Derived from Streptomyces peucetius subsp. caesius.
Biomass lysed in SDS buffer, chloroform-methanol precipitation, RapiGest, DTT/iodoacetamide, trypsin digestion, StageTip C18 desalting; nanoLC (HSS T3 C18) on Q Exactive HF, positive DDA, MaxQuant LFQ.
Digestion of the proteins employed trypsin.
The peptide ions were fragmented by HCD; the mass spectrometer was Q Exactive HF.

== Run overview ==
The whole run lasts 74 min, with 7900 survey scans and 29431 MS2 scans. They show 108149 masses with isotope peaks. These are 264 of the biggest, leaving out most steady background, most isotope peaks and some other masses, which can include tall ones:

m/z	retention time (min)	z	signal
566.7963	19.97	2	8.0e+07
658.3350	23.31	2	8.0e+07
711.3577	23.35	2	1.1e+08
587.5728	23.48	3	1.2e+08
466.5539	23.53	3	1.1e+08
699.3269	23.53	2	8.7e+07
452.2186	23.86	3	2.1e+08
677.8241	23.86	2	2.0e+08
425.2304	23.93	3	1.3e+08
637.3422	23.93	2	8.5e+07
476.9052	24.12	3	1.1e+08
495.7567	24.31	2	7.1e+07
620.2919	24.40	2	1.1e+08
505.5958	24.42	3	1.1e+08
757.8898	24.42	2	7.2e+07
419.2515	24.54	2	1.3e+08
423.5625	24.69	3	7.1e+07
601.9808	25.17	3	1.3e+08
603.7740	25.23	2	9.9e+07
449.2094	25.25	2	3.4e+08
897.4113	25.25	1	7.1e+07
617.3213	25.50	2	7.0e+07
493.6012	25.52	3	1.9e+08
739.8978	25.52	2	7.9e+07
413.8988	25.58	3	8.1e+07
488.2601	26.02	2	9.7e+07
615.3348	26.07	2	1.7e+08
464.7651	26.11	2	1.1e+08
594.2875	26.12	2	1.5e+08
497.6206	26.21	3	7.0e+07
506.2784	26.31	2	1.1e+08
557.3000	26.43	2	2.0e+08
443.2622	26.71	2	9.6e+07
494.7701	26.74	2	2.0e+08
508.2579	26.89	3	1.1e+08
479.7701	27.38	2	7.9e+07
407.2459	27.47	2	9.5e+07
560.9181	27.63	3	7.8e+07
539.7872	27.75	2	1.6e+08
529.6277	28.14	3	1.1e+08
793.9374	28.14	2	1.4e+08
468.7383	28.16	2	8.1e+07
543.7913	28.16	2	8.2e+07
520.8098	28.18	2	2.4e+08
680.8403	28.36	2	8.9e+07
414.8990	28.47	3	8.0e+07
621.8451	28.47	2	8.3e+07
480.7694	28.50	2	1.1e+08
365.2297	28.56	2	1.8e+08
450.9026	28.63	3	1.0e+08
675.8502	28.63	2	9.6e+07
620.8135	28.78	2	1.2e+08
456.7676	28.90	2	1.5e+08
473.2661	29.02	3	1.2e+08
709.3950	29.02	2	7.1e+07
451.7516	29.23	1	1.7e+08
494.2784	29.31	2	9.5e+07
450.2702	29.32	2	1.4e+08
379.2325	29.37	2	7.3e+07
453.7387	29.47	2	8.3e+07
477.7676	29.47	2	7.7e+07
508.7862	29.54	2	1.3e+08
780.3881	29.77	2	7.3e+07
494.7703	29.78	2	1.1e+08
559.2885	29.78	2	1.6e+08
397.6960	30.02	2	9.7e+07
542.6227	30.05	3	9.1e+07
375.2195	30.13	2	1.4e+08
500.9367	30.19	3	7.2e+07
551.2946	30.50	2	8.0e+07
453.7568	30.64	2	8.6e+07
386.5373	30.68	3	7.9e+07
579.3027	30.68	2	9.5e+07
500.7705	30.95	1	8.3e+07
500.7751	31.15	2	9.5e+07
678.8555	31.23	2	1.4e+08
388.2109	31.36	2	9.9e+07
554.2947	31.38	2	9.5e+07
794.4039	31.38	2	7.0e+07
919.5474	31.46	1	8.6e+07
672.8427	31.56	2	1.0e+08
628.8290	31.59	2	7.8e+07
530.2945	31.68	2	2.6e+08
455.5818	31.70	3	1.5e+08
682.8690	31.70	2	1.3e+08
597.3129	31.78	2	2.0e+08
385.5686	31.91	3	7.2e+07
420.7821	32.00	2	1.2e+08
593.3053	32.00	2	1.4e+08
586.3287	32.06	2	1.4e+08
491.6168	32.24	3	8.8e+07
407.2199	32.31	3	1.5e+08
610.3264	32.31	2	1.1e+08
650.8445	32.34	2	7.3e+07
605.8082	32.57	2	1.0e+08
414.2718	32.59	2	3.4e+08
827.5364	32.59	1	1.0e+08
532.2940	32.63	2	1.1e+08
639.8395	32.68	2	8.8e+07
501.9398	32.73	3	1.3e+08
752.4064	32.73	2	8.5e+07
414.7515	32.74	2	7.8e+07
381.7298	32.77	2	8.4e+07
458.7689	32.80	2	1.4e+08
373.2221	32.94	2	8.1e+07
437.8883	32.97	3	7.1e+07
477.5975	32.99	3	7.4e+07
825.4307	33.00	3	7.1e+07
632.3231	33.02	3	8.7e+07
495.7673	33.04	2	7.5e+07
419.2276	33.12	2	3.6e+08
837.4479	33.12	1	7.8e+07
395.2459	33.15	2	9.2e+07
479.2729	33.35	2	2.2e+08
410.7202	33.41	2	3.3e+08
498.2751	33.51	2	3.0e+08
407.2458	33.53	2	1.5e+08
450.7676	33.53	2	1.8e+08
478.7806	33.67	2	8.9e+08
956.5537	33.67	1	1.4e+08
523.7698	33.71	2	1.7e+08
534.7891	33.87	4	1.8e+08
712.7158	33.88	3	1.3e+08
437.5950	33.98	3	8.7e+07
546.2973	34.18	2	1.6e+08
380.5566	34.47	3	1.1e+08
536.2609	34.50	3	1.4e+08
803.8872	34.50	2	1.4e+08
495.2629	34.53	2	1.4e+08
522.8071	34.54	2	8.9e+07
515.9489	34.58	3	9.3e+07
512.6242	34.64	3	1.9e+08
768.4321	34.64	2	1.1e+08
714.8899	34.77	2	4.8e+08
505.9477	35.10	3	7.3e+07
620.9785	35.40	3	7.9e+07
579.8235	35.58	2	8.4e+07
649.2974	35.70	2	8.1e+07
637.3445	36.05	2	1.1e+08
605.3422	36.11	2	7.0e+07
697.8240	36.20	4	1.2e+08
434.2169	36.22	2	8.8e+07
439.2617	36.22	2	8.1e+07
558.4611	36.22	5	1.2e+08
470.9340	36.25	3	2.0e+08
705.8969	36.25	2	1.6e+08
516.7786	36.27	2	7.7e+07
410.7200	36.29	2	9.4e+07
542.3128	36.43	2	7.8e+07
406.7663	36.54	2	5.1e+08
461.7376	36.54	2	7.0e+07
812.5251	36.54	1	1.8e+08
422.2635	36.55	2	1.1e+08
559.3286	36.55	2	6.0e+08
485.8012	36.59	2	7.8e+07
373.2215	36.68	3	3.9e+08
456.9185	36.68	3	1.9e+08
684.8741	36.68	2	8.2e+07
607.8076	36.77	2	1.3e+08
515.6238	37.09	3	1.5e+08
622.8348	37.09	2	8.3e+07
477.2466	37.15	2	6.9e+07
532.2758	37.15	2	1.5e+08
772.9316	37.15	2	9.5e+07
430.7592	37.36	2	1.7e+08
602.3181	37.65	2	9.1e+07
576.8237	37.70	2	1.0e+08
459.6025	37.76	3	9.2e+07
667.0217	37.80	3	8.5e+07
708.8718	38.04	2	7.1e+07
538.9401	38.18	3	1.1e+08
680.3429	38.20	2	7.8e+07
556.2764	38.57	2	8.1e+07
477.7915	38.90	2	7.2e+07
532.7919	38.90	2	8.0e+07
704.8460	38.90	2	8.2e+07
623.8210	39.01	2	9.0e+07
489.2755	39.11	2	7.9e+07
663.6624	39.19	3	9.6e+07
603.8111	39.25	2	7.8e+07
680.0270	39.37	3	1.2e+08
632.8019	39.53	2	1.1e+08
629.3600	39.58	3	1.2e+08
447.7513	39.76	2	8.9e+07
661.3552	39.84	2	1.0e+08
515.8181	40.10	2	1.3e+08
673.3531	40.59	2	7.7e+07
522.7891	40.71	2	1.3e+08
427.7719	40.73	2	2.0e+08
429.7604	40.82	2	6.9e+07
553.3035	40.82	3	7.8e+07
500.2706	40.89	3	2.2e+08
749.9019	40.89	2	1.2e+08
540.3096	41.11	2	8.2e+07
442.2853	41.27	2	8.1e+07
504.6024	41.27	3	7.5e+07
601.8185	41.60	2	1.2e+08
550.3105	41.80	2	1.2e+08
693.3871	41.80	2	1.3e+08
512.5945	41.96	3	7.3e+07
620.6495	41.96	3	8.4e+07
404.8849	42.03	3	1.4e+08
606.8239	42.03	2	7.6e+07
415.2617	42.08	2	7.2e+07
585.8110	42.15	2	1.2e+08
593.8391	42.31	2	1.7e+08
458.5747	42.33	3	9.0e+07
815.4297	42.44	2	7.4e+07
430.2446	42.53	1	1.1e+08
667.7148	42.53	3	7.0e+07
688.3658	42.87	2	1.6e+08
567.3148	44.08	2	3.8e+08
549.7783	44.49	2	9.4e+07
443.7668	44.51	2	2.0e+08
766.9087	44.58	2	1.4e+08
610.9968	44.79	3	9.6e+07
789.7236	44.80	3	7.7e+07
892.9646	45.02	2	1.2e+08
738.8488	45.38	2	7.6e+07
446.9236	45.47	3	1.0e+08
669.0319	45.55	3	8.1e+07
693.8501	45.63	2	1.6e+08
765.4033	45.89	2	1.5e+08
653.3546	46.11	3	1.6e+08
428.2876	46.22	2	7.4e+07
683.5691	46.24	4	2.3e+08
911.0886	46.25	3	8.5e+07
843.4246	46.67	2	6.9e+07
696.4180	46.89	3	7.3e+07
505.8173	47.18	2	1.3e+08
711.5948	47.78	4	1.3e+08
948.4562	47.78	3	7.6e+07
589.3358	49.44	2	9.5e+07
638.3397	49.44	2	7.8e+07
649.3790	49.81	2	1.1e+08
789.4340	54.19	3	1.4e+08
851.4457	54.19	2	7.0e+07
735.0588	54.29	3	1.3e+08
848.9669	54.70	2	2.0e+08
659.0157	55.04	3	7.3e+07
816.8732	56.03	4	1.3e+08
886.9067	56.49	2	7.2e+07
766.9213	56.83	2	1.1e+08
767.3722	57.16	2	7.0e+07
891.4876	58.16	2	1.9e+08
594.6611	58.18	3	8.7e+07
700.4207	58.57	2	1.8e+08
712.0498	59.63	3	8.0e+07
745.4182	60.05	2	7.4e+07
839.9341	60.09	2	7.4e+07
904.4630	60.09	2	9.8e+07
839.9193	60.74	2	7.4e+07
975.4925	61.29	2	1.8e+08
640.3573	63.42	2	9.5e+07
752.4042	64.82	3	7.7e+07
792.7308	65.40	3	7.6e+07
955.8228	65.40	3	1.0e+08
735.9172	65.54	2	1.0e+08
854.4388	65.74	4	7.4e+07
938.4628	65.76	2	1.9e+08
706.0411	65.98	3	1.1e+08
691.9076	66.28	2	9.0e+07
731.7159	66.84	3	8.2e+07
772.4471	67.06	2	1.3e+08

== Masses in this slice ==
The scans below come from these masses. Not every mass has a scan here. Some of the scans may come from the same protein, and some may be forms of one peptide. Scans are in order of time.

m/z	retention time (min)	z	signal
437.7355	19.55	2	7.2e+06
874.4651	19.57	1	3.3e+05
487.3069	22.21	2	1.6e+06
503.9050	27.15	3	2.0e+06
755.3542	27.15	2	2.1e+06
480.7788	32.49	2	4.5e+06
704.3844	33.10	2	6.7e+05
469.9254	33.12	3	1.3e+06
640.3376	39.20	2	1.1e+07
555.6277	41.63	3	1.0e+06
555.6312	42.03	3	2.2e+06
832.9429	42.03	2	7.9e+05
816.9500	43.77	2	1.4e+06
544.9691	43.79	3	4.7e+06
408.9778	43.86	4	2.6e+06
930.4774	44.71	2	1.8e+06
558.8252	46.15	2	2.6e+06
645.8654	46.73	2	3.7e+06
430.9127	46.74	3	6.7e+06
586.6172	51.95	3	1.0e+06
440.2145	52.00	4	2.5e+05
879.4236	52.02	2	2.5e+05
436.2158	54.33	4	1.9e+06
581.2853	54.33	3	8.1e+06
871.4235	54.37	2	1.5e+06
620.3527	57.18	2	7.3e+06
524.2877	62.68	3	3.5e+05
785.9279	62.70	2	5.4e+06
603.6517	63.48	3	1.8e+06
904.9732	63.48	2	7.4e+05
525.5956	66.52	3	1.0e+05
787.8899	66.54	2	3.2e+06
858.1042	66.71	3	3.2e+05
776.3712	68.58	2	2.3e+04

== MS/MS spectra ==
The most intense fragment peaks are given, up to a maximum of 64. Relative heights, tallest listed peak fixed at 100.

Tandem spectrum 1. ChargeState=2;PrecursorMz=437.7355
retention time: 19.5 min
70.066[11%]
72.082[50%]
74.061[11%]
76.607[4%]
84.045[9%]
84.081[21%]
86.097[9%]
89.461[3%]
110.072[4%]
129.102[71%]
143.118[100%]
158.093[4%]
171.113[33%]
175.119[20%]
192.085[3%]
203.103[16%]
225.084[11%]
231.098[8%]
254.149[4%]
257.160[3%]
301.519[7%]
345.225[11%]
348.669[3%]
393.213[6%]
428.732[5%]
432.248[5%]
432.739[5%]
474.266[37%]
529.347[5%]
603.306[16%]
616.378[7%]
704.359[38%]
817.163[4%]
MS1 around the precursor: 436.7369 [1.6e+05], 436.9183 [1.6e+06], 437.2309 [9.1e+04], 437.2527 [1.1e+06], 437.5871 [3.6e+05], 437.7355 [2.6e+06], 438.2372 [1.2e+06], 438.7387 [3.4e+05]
Leading candidate: AVTEEAVR - 99%
Peak assignments:
y1: 175.119
y3: 345.225
y4: 474.266
y5: 603.306
y6: 704.359
b2: 171.113
y1-NH3: 158.093
y2-NH3: 257.160
y7-H2O^2+: 393.213
b3-H2O: 254.149
a2: 143.118
p-H2O^2+: 428.732
internal-TE-CO: 203.103
internal-TE: 231.098
Imm-V: 72.082
Imm-T: 74.061
Imm-E-H2O: 84.045

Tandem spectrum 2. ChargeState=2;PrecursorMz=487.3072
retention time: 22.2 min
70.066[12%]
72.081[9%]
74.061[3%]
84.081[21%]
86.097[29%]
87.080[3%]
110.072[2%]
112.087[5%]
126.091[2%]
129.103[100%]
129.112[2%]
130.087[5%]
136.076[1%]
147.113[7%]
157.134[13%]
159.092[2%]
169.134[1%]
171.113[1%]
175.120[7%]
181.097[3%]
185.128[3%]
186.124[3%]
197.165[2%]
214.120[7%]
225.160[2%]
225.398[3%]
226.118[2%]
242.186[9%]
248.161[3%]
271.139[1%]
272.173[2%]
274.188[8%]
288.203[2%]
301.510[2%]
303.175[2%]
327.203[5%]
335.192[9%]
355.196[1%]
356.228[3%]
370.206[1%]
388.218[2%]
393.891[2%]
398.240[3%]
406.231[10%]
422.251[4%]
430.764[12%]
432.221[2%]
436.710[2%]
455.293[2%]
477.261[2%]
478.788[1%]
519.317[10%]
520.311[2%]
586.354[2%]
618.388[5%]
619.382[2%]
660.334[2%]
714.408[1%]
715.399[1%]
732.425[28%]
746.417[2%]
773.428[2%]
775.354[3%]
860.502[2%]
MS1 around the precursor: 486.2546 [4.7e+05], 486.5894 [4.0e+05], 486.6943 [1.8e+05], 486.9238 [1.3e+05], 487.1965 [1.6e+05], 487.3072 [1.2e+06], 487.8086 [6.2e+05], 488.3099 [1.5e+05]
Leading candidate: LKNVIASTK - 99%
Peak assignments:
y1: 147.113
y2: 248.161
y3: 335.192
y4: 406.231
y5: 519.317
y6: 618.388
y7: 732.425
y8^2+: 430.764
b2: 242.186
b3: 356.228
b4: 455.293
y1-H2O: 129.103
y1-NH3: 130.087
y4-H2O: 388.218
y7-H2O: 714.408
y7-NH3: 715.399
y8-NH3^2+: 422.251
b2-NH3: 225.160
p-NH3^2+: 478.788
internal-NVI: 327.203
internal-NVIA: 398.240
Imm-V: 72.081
Imm-T: 74.061
Imm-K-NH3: 84.081
Imm-L/I: 86.097

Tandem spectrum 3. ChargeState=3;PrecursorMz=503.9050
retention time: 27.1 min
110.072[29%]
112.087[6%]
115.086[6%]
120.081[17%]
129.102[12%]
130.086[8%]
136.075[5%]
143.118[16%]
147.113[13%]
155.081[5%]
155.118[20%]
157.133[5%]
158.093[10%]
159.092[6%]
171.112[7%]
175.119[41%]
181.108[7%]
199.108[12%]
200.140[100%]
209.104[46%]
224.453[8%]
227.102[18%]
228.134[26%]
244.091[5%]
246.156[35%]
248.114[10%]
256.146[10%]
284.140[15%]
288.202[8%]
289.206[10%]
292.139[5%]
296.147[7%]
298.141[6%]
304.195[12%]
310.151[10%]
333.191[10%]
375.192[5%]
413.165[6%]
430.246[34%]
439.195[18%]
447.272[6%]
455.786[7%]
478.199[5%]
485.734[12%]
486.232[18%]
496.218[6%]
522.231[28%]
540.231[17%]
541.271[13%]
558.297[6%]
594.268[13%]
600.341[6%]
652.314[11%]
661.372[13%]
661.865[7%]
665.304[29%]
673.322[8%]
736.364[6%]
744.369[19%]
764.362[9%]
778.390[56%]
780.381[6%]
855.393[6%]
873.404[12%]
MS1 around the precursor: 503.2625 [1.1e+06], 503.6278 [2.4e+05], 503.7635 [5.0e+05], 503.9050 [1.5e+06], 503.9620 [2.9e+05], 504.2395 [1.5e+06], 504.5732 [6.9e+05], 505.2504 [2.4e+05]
Leading candidate: HATETPEADQPWK - 99%
Peak assignments:
y1: 147.113
y2: 333.191
y3: 430.246
y4: 558.297
y5: 673.322
y6: 744.369
y7: 873.404
y8^2+: 485.734
b2: 209.104
b3: 310.151
b4: 439.195
b5: 540.231
y1-H2O: 129.102
y1-NH3: 130.086
y4-NH3: 541.271
y7-H2O: 855.393
b3-H2O: 292.139
b5-H2O: 522.231
a2: 181.108
internal-PEA: 298.141
internal-PEAD: 413.165
Imm-H: 110.072
Imm-W: 159.092

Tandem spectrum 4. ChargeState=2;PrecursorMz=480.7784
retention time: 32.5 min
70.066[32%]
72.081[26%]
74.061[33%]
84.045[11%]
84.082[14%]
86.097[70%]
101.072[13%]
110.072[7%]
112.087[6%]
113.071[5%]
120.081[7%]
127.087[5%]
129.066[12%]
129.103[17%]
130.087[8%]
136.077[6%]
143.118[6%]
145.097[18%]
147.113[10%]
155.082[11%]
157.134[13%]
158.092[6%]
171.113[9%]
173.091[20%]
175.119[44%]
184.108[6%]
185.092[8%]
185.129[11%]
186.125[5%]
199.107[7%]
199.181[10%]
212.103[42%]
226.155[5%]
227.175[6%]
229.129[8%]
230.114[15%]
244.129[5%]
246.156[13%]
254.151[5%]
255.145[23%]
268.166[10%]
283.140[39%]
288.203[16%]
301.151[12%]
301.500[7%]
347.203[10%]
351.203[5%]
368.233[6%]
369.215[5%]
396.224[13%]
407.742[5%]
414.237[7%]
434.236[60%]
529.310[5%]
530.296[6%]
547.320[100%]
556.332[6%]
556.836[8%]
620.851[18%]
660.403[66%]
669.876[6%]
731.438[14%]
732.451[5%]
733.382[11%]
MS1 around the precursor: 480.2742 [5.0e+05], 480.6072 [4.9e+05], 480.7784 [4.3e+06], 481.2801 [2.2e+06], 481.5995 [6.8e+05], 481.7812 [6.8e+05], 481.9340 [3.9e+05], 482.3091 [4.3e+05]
Leading candidate: GATALLSTAR - 99%
Peak assignments:
y1: 175.119
y2: 246.156
y3: 347.203
y4: 434.236
y5: 547.320
y6: 660.403
y7: 731.438
b2: 129.066
b3: 230.114
b4: 301.151
b5: 414.237
y1-NH3: 158.092
y2-NH3: 229.129
y5-H2O: 529.310
y5-NH3: 530.296
y8-H2O^2+: 407.742
b3-H2O: 212.103
b4-H2O: 283.140
b5-H2O: 396.224
a2: 101.072
internal-AT-CO: 145.097
internal-AT-H2O: 155.082
internal-AL-CO: 157.134
internal-AT: 173.091
internal-AL: 185.129
internal-LL-CO: 199.181
internal-LL: 227.175
internal-ATA: 244.129
Imm-T: 74.061
Imm-L/I: 86.097
Imm-R-NH3: 112.087

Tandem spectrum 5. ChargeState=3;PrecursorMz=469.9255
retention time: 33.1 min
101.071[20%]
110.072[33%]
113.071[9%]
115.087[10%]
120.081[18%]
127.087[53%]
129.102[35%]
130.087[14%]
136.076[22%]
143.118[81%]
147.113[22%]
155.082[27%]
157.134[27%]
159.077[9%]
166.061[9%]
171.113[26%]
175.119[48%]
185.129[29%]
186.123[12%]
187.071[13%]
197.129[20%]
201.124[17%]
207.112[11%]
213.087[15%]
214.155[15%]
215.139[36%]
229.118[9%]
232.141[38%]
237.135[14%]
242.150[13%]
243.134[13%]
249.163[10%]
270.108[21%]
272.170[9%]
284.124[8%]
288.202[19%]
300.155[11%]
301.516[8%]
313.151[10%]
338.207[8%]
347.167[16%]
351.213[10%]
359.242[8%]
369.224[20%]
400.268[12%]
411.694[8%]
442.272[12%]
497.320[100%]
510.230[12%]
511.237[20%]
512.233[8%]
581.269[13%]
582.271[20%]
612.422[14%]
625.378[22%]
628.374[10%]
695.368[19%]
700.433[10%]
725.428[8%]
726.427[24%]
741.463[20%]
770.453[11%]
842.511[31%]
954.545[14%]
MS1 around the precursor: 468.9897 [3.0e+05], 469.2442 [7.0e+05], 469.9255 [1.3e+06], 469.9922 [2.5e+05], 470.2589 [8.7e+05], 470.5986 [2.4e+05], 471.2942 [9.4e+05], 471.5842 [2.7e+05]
Leading candidate: GPDALDLTQPPRK - 99%
Peak assignments:
y1: 147.113
y3: 400.268
y4: 497.320
y4^2+: 249.163
y5: 625.378
y6: 726.427
y8: 954.545
b2: 155.082
b3: 270.108
y1-H2O: 129.102
y1-NH3: 130.087
a2: 127.087
internal-PDA: 284.124
internal-DAL: 300.155
internal-PPR: 351.213
internal-PDALD: 512.233
Imm-Q: 101.071

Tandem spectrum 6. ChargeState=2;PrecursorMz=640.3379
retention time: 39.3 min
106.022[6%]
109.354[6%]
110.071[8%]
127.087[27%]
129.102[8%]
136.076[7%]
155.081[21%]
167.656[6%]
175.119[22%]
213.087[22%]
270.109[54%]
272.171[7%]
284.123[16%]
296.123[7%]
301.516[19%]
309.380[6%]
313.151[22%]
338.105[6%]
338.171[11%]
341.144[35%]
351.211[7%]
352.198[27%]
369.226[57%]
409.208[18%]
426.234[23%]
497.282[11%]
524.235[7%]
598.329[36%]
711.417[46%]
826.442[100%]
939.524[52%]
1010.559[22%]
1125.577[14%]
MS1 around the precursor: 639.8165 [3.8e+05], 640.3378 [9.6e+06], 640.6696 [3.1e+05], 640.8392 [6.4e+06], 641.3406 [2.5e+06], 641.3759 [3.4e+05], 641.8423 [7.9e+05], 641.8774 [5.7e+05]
Compared with scan 5, the neutral mass is about 128.09 Da lighter. Recurring here: scan 5's b2 and b3. Moved by the same mass: that scan's y3 to 272.171 (y2 here), y4 to 369.226 (y3 here), y5 to 497.282 (y4 here), y6 to 598.329 (y5 here), y8 to 826.442 (y7 here).
Leading candidate: GPDALDLTQPPR - 99%
Peak assignments:
y1: 175.119
y2: 272.171
y3: 369.226
y4: 497.282
y5: 598.329
y6: 711.417
y7: 826.442
y8: 939.524
y9: 1010.559
y10: 1125.577
b2: 155.081
b3: 270.109
b4: 341.144
y3-H2O: 351.211
y3-NH3: 352.198
a2: 127.087
a4: 313.151
internal-PD: 213.087
internal-PDA: 284.123

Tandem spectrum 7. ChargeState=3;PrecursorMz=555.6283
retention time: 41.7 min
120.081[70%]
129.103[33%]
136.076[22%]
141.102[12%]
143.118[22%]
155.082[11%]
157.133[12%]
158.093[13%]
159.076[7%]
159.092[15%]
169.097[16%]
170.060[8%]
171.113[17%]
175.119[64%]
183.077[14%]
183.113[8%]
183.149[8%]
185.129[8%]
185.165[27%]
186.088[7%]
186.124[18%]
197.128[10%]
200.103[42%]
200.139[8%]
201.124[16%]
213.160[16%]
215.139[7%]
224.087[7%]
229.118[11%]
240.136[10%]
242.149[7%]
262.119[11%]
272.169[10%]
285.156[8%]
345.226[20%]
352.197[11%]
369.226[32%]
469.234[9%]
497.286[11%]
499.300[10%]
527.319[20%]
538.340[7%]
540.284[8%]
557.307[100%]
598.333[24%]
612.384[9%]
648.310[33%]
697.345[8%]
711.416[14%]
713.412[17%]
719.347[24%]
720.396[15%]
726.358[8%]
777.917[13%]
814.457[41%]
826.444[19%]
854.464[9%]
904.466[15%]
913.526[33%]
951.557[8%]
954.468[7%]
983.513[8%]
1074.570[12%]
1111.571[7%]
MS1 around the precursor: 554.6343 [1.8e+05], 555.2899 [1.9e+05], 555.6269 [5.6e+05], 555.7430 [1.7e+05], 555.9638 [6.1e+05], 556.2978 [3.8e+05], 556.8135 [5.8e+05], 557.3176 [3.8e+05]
Against scan 6, this peptide measures about 385.20 Da heavier. Shared peaks include that scan's y1, y2, y3, y4, y5, y6 and y7. Moved by the same mass: scan 6's b4 to 726.358 (b7 here).
Leading candidate: WAKGPDALDLTQPPR - 90%
Peak assignments:
y1: 175.119
y2: 272.169
y3: 369.226
y4: 497.286
y5: 598.333
y6: 711.416
y7: 826.444
b7: 726.358
b9: 954.468
y1-NH3: 158.093
y3-NH3: 352.197
Imm-W: 159.092

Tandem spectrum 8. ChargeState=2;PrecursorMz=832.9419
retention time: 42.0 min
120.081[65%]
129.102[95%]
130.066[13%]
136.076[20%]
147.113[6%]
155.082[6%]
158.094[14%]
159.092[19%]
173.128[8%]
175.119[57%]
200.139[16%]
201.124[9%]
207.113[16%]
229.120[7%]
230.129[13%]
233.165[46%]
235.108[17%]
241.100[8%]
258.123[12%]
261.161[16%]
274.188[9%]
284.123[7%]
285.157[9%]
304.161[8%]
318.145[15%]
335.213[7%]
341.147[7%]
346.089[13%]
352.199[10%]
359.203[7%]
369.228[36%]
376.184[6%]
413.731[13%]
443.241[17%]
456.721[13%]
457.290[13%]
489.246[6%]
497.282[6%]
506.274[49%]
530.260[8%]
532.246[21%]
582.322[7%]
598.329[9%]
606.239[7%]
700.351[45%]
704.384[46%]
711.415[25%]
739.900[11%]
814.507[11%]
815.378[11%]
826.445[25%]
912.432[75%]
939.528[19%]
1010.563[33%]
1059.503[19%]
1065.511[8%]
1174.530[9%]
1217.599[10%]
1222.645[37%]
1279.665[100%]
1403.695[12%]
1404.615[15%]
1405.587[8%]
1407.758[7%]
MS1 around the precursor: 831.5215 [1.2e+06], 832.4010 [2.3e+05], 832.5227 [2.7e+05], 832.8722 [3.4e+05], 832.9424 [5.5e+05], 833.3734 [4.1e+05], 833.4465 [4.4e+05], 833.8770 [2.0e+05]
The same neutral mass as scan 7, in a different charge state and at about the same time. Shared peaks include scan 7's y1, y3, y4, y5, y6 and y7.
Leading candidate: WAKGPDALDLTQPPR - 99%
Peak assignments:
y1: 175.119
y3: 369.228
y4: 497.282
y5: 598.329
y6: 711.415
y7: 826.445
y8: 939.528
y9: 1010.563
y11: 1222.645
y12: 1279.665
y13: 1407.758
y13^2+: 704.384
y14^2+: 739.900
b2: 258.123
b4: 443.241
y1-NH3: 158.094
y3-NH3: 352.199
a2: 230.129
internal-PDA: 284.123
internal-GPDA: 341.147
Imm-W: 159.092

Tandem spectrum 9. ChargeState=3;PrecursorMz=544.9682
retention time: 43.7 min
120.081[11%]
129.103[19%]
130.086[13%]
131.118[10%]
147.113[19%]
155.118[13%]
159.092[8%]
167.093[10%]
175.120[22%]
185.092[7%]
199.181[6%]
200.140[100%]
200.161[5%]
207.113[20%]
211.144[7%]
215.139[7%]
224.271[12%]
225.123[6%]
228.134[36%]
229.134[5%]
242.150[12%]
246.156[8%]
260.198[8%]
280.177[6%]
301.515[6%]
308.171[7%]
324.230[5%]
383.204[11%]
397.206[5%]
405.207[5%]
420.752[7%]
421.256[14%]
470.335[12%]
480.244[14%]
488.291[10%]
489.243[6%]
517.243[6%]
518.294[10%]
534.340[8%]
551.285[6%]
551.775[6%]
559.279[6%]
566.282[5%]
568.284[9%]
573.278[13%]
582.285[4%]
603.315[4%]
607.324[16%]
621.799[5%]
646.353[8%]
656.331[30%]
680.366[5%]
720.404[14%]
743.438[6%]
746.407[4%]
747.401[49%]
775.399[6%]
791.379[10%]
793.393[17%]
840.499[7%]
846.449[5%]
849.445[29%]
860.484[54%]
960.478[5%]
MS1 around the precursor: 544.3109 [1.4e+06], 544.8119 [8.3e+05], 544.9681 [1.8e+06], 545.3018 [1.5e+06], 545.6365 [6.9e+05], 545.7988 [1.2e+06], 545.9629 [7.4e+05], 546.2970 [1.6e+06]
Leading candidate: ADRVVDHPSWPLLK - 99%
Peak assignments:
y1: 147.113
y2: 260.198
y4: 470.335
y6: 743.438
y7: 840.499
y7^2+: 420.752
b6: 656.331
b7: 793.393
b7^2+: 397.206
b9^2+: 489.243
b10^2+: 582.285
y1-H2O: 129.103
y1-NH3: 130.086
b9-H2O^2+: 480.244
b10-H2O^2+: 573.278
b11-H2O^2+: 621.799
internal-PLL: 324.230
Imm-W: 159.092
Probably co-isolated: LQELGEFVR/2 at m/z 545.80, with y1 175.120, b2 242.150, y3 421.256, y5 607.324, y6 720.404, y7 849.445

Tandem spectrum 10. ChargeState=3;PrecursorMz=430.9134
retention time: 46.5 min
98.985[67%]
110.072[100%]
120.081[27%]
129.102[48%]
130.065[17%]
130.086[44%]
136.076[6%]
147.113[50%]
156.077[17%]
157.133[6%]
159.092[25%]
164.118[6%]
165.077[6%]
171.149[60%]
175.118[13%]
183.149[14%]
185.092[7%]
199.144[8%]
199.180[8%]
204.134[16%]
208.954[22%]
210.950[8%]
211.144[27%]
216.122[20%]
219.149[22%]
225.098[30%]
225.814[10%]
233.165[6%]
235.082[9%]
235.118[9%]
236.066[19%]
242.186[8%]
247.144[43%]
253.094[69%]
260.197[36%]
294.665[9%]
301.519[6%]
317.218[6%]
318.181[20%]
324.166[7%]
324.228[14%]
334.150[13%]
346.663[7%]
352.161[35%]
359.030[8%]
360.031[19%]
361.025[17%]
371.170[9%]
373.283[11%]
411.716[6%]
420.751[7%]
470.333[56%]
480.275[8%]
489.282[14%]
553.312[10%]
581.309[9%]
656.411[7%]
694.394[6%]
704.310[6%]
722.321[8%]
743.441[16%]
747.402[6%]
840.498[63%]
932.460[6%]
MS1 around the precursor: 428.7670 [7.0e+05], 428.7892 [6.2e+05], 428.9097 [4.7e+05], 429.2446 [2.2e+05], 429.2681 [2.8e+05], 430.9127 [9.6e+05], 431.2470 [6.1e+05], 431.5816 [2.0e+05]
Compared with scan 9, this peptide measures about 342.16 Da lighter. Recurring here: scan 9's y1, y2, y4, y6, y7 and y7^2+.
Leading candidate: VVDHPSWPLLK - 99%
Peak assignments:
y1: 147.113
y2: 260.197
y3: 373.283
y4: 470.333
y5: 656.411
y6: 743.441
y7: 840.498
y7^2+: 420.751
y8^2+: 489.282
b2: 199.144
y1-H2O: 129.102
y1-NH3: 130.086
y2-H2O: 242.186
y8-H2O^2+: 480.275
a2: 171.149
internal-PLL: 324.228
internal-VDH: 352.161
internal-PSW: 371.170
internal-PSWPL: 581.309
internal-PSWPLL: 694.394
Imm-H: 110.072
Imm-W: 159.092

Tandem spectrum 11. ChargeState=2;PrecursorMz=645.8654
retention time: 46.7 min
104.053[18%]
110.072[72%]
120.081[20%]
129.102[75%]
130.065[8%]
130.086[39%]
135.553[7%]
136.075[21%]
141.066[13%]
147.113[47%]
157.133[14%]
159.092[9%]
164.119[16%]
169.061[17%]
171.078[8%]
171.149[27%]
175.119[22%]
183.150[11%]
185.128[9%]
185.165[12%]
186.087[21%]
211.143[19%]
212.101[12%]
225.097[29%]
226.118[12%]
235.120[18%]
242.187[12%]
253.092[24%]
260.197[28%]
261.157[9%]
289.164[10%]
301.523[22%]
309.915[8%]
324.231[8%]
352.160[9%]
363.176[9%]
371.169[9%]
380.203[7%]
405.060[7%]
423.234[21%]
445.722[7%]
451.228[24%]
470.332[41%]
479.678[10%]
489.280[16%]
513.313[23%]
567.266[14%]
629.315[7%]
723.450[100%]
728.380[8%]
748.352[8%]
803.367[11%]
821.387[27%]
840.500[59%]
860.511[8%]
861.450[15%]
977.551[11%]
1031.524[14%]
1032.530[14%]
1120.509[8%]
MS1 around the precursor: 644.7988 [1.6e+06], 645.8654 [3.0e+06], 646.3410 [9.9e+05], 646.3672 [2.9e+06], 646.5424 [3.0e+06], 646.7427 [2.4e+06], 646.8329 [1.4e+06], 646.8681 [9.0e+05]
The same neutral mass as scan 10, at another charge and at about the same time. Recurring here: scan 10's y1, y2, y4, y7 and y8^2+.
Leading candidate: VVDHPSWPLLK - 99%
Peak assignments:
y1: 147.113
y2: 260.197
y4: 470.332
y7: 840.500
y8: 977.551
y8^2+: 489.280
b4: 451.228
b7: 821.387
b9: 1031.524
y1-H2O: 129.102
y1-NH3: 130.086
y2-H2O: 242.187
a2: 171.149
a4: 423.234
internal-VDH: 352.160
internal-PSW: 371.169
Imm-H: 110.072
Imm-W: 159.092
b9 isotope: 1032.530

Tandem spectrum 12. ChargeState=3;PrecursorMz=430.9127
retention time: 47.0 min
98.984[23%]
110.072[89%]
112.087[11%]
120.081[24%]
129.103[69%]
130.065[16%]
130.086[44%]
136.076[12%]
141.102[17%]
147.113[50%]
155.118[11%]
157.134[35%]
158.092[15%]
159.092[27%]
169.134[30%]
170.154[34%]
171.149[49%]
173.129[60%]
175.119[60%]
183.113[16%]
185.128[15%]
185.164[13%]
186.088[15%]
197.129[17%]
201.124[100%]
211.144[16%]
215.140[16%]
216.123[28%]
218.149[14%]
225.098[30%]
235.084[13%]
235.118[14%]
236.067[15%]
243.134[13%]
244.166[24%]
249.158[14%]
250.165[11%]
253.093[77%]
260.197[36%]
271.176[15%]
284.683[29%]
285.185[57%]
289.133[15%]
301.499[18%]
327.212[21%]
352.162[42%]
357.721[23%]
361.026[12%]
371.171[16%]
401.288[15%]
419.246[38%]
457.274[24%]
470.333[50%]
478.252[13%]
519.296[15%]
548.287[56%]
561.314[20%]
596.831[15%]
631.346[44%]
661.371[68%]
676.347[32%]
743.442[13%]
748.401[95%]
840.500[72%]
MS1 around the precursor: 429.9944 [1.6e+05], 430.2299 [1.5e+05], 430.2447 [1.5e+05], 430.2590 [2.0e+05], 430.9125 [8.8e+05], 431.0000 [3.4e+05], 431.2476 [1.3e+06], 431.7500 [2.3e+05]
Same neutral mass as scan 11, in a different charge state and at about the same time. Shared peaks include that scan's y1, y2, y4 and y7.
Leading candidate: VVDHPSWPLLK - 99%
Peak assignments:
y1: 147.113
y2: 260.197
y4: 470.333
y6: 743.442
y7: 840.500
b5: 548.287
y1-H2O: 129.103
y1-NH3: 130.086
a2: 171.149
internal-VDH: 352.162
internal-PSW: 371.171
Imm-H: 110.072
Imm-W: 159.092

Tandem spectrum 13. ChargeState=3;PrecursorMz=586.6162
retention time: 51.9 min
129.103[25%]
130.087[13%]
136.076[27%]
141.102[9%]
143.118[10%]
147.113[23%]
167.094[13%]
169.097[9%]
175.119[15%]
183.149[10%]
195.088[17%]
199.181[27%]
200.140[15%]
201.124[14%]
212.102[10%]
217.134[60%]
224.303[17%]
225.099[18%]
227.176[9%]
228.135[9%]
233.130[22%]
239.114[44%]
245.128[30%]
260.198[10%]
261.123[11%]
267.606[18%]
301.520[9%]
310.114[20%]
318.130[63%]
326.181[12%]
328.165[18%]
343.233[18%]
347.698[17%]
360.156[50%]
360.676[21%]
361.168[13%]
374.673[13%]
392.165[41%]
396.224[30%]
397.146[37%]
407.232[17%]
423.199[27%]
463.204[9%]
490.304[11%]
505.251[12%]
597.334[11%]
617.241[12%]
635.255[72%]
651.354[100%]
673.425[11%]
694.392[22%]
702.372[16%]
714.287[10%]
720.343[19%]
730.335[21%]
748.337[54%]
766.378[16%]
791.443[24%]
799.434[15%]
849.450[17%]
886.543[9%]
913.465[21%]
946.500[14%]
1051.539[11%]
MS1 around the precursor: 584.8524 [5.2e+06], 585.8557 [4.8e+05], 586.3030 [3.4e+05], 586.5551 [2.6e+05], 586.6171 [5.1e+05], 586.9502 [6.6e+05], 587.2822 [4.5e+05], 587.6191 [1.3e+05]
Leading candidate: THSHGDLPFDPFM[+15.9949]IK - 99%
Peak assignments:
y1: 147.113
y2: 260.198
y3: 407.232
y5: 651.354
y5^2+: 326.181
y6: 766.378
b2: 239.114
b4: 463.204
b6: 635.255
b6^2+: 318.130
b7: 748.337
b7^2+: 374.673
b8^2+: 423.199
y1-H2O: 129.103
y1-NH3: 130.087
y3-CH4SO: 343.233
y4-CH4SO: 490.304
y7-CH4SO: 849.450
y8-CH4SO: 946.500
b6-H2O: 617.241
a7: 720.343
internal-HGD: 310.114
internal-PFD: 360.156
internal-PFM[+15.9949]: 392.165
internal-SHGD: 397.146
internal-PFM[+15.9949]I: 505.251

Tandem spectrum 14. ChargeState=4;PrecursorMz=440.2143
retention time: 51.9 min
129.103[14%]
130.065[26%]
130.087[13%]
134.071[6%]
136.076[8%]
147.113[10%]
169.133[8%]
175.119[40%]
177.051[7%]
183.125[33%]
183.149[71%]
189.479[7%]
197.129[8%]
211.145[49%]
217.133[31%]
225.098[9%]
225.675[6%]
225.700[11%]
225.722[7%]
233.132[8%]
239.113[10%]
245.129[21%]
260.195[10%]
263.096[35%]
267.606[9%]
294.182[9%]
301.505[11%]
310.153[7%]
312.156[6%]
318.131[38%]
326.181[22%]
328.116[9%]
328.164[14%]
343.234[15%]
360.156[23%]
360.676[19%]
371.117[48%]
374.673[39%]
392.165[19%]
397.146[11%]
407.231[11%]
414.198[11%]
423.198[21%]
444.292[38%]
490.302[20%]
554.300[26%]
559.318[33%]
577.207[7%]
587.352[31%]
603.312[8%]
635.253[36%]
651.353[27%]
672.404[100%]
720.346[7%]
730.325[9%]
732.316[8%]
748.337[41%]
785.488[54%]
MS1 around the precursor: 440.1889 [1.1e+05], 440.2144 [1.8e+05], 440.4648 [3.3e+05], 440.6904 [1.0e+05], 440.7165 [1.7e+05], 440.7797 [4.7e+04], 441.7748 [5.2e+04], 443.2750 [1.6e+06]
The same neutral mass as scan 13, in a different charge state and at about the same time. Recurring here: scan 13's b7, b7^2+, b8^2+, y1, y2, y3, y5 and y5^2+.
Leading candidate: THSHGDLPFDPFM[+15.9949]IK - 99%
Peak assignments:
y1: 147.113
y2: 260.195
y3: 407.231
y4: 554.300
y5: 651.353
y5^2+: 326.181
b2: 239.113
b6: 635.253
b6^2+: 318.131
b7: 748.337
b7^2+: 374.673
b8^2+: 423.198
y1-H2O: 129.103
y1-NH3: 130.087
y3-CH4SO: 343.234
y4-CH4SO: 490.302
y5-CH4SO: 587.352
y5-CH4SO^2+: 294.182
b7-H2O: 730.325
b8-H2O^2+: 414.198
a7: 720.346
internal-PFD: 360.156
internal-PFM[+15.9949]: 392.165
internal-SHGD: 397.146

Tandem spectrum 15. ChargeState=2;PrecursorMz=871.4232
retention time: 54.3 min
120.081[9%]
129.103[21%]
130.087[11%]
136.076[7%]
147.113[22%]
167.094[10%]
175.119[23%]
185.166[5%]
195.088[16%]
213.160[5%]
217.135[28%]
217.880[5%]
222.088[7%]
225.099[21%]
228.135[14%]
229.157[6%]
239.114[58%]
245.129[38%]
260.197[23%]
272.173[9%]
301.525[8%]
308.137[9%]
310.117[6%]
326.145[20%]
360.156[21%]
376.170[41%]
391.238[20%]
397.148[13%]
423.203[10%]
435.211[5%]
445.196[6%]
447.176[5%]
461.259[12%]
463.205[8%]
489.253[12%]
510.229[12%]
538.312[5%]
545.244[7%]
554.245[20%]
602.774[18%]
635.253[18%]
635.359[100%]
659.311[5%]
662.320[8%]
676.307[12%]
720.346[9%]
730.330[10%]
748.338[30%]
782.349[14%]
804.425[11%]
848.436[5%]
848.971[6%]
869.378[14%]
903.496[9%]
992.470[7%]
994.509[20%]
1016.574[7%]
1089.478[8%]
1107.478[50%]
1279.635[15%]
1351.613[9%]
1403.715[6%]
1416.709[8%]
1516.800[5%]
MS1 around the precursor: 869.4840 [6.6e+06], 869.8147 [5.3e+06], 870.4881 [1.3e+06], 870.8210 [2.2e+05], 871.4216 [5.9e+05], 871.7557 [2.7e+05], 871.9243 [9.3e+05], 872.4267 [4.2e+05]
Compared with scan 13, this peptide measures about 15.99 Da lighter. Shared peaks include scan 13's b2, b4, b6, b7, b8^2+, y1 and y2. Shifted by that mass: scan 13's y3 to 391.238, y5 to 635.359.
Leading candidate: THSHGDLPFDPFMIK - 99%
Peak assignments:
y1: 147.113
y2: 260.197
y3: 391.238
y4: 538.312
y5: 635.359
y8: 994.509
y11: 1279.635
y12: 1416.709
b2: 239.114
b3: 326.145
b4: 463.205
b6: 635.253
b7: 748.338
b8^2+: 423.203
b9: 992.470
b10: 1107.478
b10^2+: 554.245
b11^2+: 602.774
b12: 1351.613
b12^2+: 676.307
y1-H2O: 129.103
y1-NH3: 130.087
b3-H2O: 308.137
b4-H2O: 445.196
b7-H2O: 730.330
b10-H2O: 1089.478
b10-H2O^2+: 545.244
a4: 435.211
a7: 720.346
internal-HG-CO: 167.094
internal-HG: 195.088
internal-PF-CO: 217.135
internal-HS: 225.099
internal-PF: 245.129
internal-HGD: 310.117
internal-PFD: 360.156
internal-PFM: 376.170
internal-SHGD: 397.148
internal-PFMI: 489.253
Imm-F: 120.081

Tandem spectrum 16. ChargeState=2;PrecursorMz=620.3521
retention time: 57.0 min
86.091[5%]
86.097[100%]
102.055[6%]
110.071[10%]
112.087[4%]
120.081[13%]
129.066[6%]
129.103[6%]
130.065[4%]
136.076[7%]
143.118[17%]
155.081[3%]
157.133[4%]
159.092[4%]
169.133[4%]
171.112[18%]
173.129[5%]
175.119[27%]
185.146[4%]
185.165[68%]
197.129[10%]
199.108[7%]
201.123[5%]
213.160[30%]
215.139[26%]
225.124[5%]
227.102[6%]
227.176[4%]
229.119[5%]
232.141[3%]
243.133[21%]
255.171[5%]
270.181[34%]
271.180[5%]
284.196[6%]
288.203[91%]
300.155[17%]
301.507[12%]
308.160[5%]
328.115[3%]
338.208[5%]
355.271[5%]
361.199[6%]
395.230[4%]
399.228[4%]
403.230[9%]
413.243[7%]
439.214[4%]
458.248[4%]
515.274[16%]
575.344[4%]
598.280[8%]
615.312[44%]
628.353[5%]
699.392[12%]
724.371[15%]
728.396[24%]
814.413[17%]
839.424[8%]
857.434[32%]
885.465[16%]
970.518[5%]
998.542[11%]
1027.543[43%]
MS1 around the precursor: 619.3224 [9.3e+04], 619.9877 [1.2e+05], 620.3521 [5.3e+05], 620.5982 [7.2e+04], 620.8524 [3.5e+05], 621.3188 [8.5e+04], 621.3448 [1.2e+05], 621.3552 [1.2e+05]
Leading candidate: VLGLELPDDIR - 99%
Peak assignments:
y1: 175.119
y2: 288.203
y3: 403.230
y5: 615.312
y5^2+: 308.160
y6: 728.396
y7: 857.434
y8: 970.518
y9: 1027.543
b2: 213.160
b3: 270.181
y2-NH3: 271.180
y5-NH3: 598.280
y7-H2O: 839.424
a2: 185.165
internal-LG-CO: 143.118
internal-LG: 171.112
internal-DI-CO: 201.123
internal-LE-CO: 215.139
internal-LE-H2O: 225.124
internal-DI: 229.119
internal-LE: 243.133
internal-LGL: 284.196
internal-GLE: 300.155
internal-PDD: 328.115
internal-LGLE: 413.243
Imm-L/I: 86.097
Imm-E: 102.055
Imm-R-NH3: 112.087

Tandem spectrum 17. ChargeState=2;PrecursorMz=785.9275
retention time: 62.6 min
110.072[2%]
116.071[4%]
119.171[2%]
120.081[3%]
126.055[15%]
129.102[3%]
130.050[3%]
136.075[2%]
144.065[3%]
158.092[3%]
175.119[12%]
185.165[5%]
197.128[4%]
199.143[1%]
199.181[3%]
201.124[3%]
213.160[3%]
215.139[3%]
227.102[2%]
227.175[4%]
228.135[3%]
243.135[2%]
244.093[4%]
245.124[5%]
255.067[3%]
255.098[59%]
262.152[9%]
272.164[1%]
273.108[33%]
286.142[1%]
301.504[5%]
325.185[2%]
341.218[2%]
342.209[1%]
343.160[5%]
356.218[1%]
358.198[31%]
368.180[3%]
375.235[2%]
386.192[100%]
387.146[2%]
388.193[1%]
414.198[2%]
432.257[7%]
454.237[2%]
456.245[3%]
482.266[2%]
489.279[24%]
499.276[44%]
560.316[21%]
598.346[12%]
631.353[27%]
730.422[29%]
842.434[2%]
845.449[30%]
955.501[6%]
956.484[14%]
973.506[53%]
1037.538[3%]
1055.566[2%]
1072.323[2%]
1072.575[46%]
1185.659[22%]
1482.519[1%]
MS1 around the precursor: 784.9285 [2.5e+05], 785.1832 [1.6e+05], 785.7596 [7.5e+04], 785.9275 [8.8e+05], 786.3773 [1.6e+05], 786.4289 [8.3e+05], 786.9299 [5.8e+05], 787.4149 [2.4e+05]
Leading candidate: [+42.0106]-TEILVQDVAAGGISR - 99%
Peak assignments:
y1: 175.119
y2: 262.152
y3: 375.235
y4: 432.257
y5: 489.279
y6: 560.316
y7: 631.353
y8: 730.422
y9: 845.449
y10: 973.506
y11: 1072.575
y12: 1185.659
b1: 144.065
b2: 273.108
b3: 386.192
b4: 499.276
b5: 598.346
y1-NH3: 158.092
y2-NH3: 245.124
y10-H2O: 955.501
y10-NH3: 956.484
b2-H2O: 255.098
b3-H2O: 368.180
a1: 116.071
a3: 358.198
internal-LV-CO: 185.165
internal-IL-CO: 199.181
internal-IS: 201.124
internal-LV: 213.160
internal-EI-CO: 215.139
internal-IL: 227.175
internal-VQ: 228.135
internal-EI: 243.135
internal-QD: 244.093
internal-DVA: 286.142
internal-LVQ: 341.218
internal-VQD: 343.160
internal-EIL: 356.218
internal-QDVA: 414.198
internal-LVQD: 456.245

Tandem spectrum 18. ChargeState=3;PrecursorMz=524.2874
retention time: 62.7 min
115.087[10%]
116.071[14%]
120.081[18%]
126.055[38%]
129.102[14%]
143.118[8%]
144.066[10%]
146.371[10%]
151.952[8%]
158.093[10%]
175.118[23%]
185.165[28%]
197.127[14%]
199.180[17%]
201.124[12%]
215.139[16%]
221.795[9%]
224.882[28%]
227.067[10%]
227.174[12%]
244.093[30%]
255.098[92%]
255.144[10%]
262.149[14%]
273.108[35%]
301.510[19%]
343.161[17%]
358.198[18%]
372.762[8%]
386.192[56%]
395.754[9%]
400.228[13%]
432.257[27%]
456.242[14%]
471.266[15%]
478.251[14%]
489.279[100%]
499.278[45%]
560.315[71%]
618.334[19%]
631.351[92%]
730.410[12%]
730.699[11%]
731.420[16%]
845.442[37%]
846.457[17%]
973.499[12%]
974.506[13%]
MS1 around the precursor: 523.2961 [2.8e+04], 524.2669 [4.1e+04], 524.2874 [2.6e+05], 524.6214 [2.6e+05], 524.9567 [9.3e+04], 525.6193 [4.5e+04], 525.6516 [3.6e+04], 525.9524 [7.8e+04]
The same neutral mass as scan 17, at another charge and at about the same time. Recurring here: that scan's y2, y4, y5, y6, y7, y8, y9 and y10.
Leading candidate: [+42.0106]-TEILVQDVAAGGISR - 99%
Peak assignments:
y1: 175.118
y2: 262.149
y4: 432.257
y5: 489.279
y6: 560.315
y7: 631.351
y8: 730.410
y9: 845.442
y10: 973.499
b1: 144.066
b2: 273.108
b3: 386.192
b4: 499.278
y1-NH3: 158.093
y5-H2O: 471.266
y10-H2O^2+: 478.251
b2-H2O: 255.098
a1: 116.071
a3: 358.198
internal-IL-CO: 199.180
internal-IS: 201.124
internal-IL: 227.174
internal-QD: 244.093
internal-VQD: 343.161
internal-LVQD: 456.242
y10 isotope: 974.506

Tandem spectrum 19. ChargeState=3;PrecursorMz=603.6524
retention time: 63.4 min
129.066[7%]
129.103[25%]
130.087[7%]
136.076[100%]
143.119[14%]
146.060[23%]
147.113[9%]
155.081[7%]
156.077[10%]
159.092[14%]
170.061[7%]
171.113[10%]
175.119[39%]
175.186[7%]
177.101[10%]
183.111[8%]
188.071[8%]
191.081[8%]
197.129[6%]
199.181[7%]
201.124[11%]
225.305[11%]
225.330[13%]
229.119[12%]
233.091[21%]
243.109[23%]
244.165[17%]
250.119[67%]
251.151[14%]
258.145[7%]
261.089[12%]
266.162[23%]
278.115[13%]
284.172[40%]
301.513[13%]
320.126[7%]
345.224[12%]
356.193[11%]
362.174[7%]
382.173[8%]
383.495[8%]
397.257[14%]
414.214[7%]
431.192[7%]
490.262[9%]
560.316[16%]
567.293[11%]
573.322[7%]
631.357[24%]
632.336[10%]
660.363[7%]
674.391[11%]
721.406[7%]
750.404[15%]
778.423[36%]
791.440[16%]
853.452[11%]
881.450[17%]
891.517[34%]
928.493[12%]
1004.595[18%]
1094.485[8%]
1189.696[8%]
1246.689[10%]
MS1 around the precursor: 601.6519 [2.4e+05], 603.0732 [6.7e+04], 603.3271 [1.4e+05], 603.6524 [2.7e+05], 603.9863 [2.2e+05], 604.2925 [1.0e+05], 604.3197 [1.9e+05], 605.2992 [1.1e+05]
Leading candidate: NYDGLGGQLLFAYLHK - 99%
Peak assignments:
y1: 147.113
y2: 284.172
y3: 397.257
y4: 560.316
y5: 631.357
y6: 778.423
y7: 891.517
y8: 1004.595
y11: 1246.689
b2: 278.115
y1-H2O: 129.103
y1-NH3: 130.087
y2-H2O: 266.162
b2-NH3: 261.089
a2: 250.119
internal-GL-CO: 143.119
internal-GL: 171.113
internal-GGQ: 243.109
internal-LH: 251.151
internal-LGGQ: 356.193
internal-YLH: 414.214
Imm-Y: 136.076

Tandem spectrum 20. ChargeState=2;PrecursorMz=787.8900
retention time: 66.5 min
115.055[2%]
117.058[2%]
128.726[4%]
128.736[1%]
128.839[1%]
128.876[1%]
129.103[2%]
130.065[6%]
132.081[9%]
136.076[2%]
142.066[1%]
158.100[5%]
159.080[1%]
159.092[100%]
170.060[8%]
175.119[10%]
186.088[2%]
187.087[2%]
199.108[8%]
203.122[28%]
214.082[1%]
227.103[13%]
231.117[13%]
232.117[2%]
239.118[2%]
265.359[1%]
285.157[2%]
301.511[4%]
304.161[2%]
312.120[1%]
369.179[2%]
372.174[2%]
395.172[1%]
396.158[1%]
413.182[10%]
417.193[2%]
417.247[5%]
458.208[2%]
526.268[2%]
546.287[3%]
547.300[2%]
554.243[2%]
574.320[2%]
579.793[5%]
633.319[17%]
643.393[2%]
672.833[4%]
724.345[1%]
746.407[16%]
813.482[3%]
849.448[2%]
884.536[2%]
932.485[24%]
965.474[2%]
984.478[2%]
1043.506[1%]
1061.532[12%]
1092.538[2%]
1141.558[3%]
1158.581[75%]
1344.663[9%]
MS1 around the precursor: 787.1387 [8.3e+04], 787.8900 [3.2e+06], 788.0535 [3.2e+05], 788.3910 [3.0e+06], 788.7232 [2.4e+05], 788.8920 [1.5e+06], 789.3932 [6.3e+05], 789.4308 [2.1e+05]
Leading candidate: MVWPEWLSELER - 99%
Peak assignments:
y1: 175.119
y2: 304.161
y3: 417.247
y4: 546.287
y5: 633.319
y6: 746.407
y7: 932.485
y8: 1061.532
y9: 1158.581
y9^2+: 579.793
y10: 1344.663
y10^2+: 672.833
b2: 231.117
b3: 417.193
y8-H2O: 1043.506
y9-NH3: 1141.558
a2: 203.122
internal-PE-CO: 199.108
internal-PE: 227.103
internal-WPE-H2O: 395.172
internal-WPE: 413.182
internal-PEWL: 526.268
Imm-W: 159.092

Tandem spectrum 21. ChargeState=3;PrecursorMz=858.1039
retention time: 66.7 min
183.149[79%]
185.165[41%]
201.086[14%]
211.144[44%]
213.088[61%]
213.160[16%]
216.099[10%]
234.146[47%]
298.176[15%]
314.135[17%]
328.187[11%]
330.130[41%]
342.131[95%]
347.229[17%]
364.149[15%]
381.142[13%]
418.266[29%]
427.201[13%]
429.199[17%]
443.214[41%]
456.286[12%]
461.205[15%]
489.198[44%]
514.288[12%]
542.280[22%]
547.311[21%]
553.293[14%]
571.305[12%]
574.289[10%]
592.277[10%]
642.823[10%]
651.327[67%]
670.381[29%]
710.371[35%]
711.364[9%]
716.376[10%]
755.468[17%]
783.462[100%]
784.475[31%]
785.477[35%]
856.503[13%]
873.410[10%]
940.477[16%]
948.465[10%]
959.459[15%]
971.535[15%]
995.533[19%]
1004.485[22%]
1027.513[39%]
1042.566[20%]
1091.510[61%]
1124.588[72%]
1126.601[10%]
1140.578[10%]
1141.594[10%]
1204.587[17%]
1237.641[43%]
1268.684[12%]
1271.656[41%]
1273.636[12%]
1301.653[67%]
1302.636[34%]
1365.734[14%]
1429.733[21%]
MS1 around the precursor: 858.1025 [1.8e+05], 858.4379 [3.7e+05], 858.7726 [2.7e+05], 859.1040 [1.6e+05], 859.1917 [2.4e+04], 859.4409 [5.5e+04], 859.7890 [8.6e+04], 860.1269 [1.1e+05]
Leading candidate: KLVDDVLPDEFPLSM[+15.9949]FYEALSK - 99%
Peak assignments:
y2: 234.146
y3: 347.229
y4: 418.266
y5: 547.311
y6: 710.371
y8: 1004.485
y9: 1091.510
y10: 1204.587
y11: 1301.653
y11^2+: 651.327
b4: 456.286
b5: 571.305
b6: 670.381
b7: 783.462
b9: 995.533
b10: 1124.588
b11: 1271.656
y8-CH4SO: 940.477
y9-CH4SO: 1027.513
y11-CH4SO: 1237.641
y11-NH3^2+: 642.823
b5-H2O: 553.293
a7: 755.468
internal-PLS: 298.176
internal-LVD: 328.187
internal-VDD: 330.130
internal-PDE: 342.131
internal-YEA: 364.149
internal-VDDV: 429.199
internal-LVDD: 443.214
internal-PDEF: 489.198
internal-PLSM[+15.9949]F: 592.277

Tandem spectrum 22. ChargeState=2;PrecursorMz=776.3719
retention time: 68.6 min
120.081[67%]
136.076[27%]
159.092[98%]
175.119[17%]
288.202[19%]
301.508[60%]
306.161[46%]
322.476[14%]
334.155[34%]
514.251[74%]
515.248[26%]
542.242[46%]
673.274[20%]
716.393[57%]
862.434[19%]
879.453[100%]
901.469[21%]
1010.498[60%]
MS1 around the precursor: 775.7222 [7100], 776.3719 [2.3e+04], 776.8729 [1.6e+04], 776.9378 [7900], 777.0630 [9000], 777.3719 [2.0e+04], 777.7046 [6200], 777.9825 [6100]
Leading candidate: [-17.0265]-QPFWMYGLEELR - 90%
Peak assignments:
y1: 175.119
y2: 288.202
y6: 716.393
y7: 879.453
y8: 1010.498
b4: 542.242
b5: 673.274
y7-NH3: 862.434
internal-FW-CO: 306.161
internal-FW: 334.155
Imm-F: 120.081
Imm-Y: 136.076
Imm-W: 159.092

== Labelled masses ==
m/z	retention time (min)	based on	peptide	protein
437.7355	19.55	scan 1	AVTEEAVR	DUF6421 family protein (A0ABY6I411)
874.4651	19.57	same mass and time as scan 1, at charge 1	AVTEEAVR	DUF6421 family protein (A0ABY6I411)
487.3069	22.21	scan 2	LKNVIASTK	DUF6421 family protein (A0ABY6I411)
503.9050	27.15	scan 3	HATETPEADQPWK	-
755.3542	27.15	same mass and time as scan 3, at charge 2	HATETPEADQPWK	-
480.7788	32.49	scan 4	GATALLSTAR	MoxR family ATPase (A0ABY6I616)
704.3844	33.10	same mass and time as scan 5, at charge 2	GPDALDLTQPPRK	DUF6421 family protein (A0ABY6I411)
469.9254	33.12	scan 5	GPDALDLTQPPRK	DUF6421 family protein (A0ABY6I411)
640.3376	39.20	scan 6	GPDALDLTQPPR	DUF6421 family protein (A0ABY6I411)
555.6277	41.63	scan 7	WAKGPDALDLTQPPR	DUF6421 family protein (A0ABY6I411)
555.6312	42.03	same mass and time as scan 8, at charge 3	WAKGPDALDLTQPPR	DUF6421 family protein (A0ABY6I411)
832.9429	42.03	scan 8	WAKGPDALDLTQPPR	DUF6421 family protein (A0ABY6I411)
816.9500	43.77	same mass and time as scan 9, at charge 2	ADRVVDHPSWPLLK	DUF6421 family protein (A0ABY6I411)
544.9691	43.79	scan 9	ADRVVDHPSWPLLK	DUF6421 family protein (A0ABY6I411)
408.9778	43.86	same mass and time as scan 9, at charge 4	ADRVVDHPSWPLLK	DUF6421 family protein (A0ABY6I411)
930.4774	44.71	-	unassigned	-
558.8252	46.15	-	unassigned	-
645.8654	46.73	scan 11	VVDHPSWPLLK	DUF6421 family protein (A0ABY6I411)
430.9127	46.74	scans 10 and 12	VVDHPSWPLLK	DUF6421 family protein (A0ABY6I411)
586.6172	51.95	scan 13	THSHGDLPFDPFM[+15.9949]IK	DUF6421 family protein (A0ABY6I411)
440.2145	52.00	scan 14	THSHGDLPFDPFM[+15.9949]IK	DUF6421 family protein (A0ABY6I411)
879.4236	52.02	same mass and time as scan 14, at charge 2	THSHGDLPFDPFM[+15.9949]IK	DUF6421 family protein (A0ABY6I411)
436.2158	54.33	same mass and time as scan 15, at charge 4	THSHGDLPFDPFMIK	DUF6421 family protein (A0ABY6I411)
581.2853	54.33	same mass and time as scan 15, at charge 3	THSHGDLPFDPFMIK	DUF6421 family protein (A0ABY6I411)
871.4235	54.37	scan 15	THSHGDLPFDPFMIK	DUF6421 family protein (A0ABY6I411)
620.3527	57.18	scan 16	VLGLELPDDIR	DUF6421 family protein (A0ABY6I411)
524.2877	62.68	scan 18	[+42.0106]-TEILVQDVAAGGISR	DUF6421 family protein (A0ABY6I411)
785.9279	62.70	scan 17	[+42.0106]-TEILVQDVAAGGISR	DUF6421 family protein (A0ABY6I411)
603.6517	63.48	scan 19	NYDGLGGQLLFAYLHK	DUF6421 family protein (A0ABY6I411)
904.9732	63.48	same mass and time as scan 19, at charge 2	NYDGLGGQLLFAYLHK	DUF6421 family protein (A0ABY6I411)
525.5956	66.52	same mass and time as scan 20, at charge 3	MVWPEWLSELER	DUF6421 family protein (A0ABY6I411)
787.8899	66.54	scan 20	MVWPEWLSELER	DUF6421 family protein (A0ABY6I411)
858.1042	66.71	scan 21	KLVDDVLPDEFPLSM[+15.9949]FYEALSK	DUF6421 family protein (A0ABY6I411)
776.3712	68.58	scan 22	[-17.0265]-QPFWMYGLEELR	DUF6421 family protein (A0ABY6I411)

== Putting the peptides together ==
- Scans 1, 2, 5, 6, 7, 8, 9, 10, 11, 12, 13, 14, 15, 16, 17, 18, 19, 20, 21 and 22: 14 peptides of DUF6421 family protein (OGH68_04270, A0ABY6I411). These scans cover residues 2-30, 147-158, 215-233, 256-270, 273-284, 328-343, 407-443 and 445-453 of its 465 residues.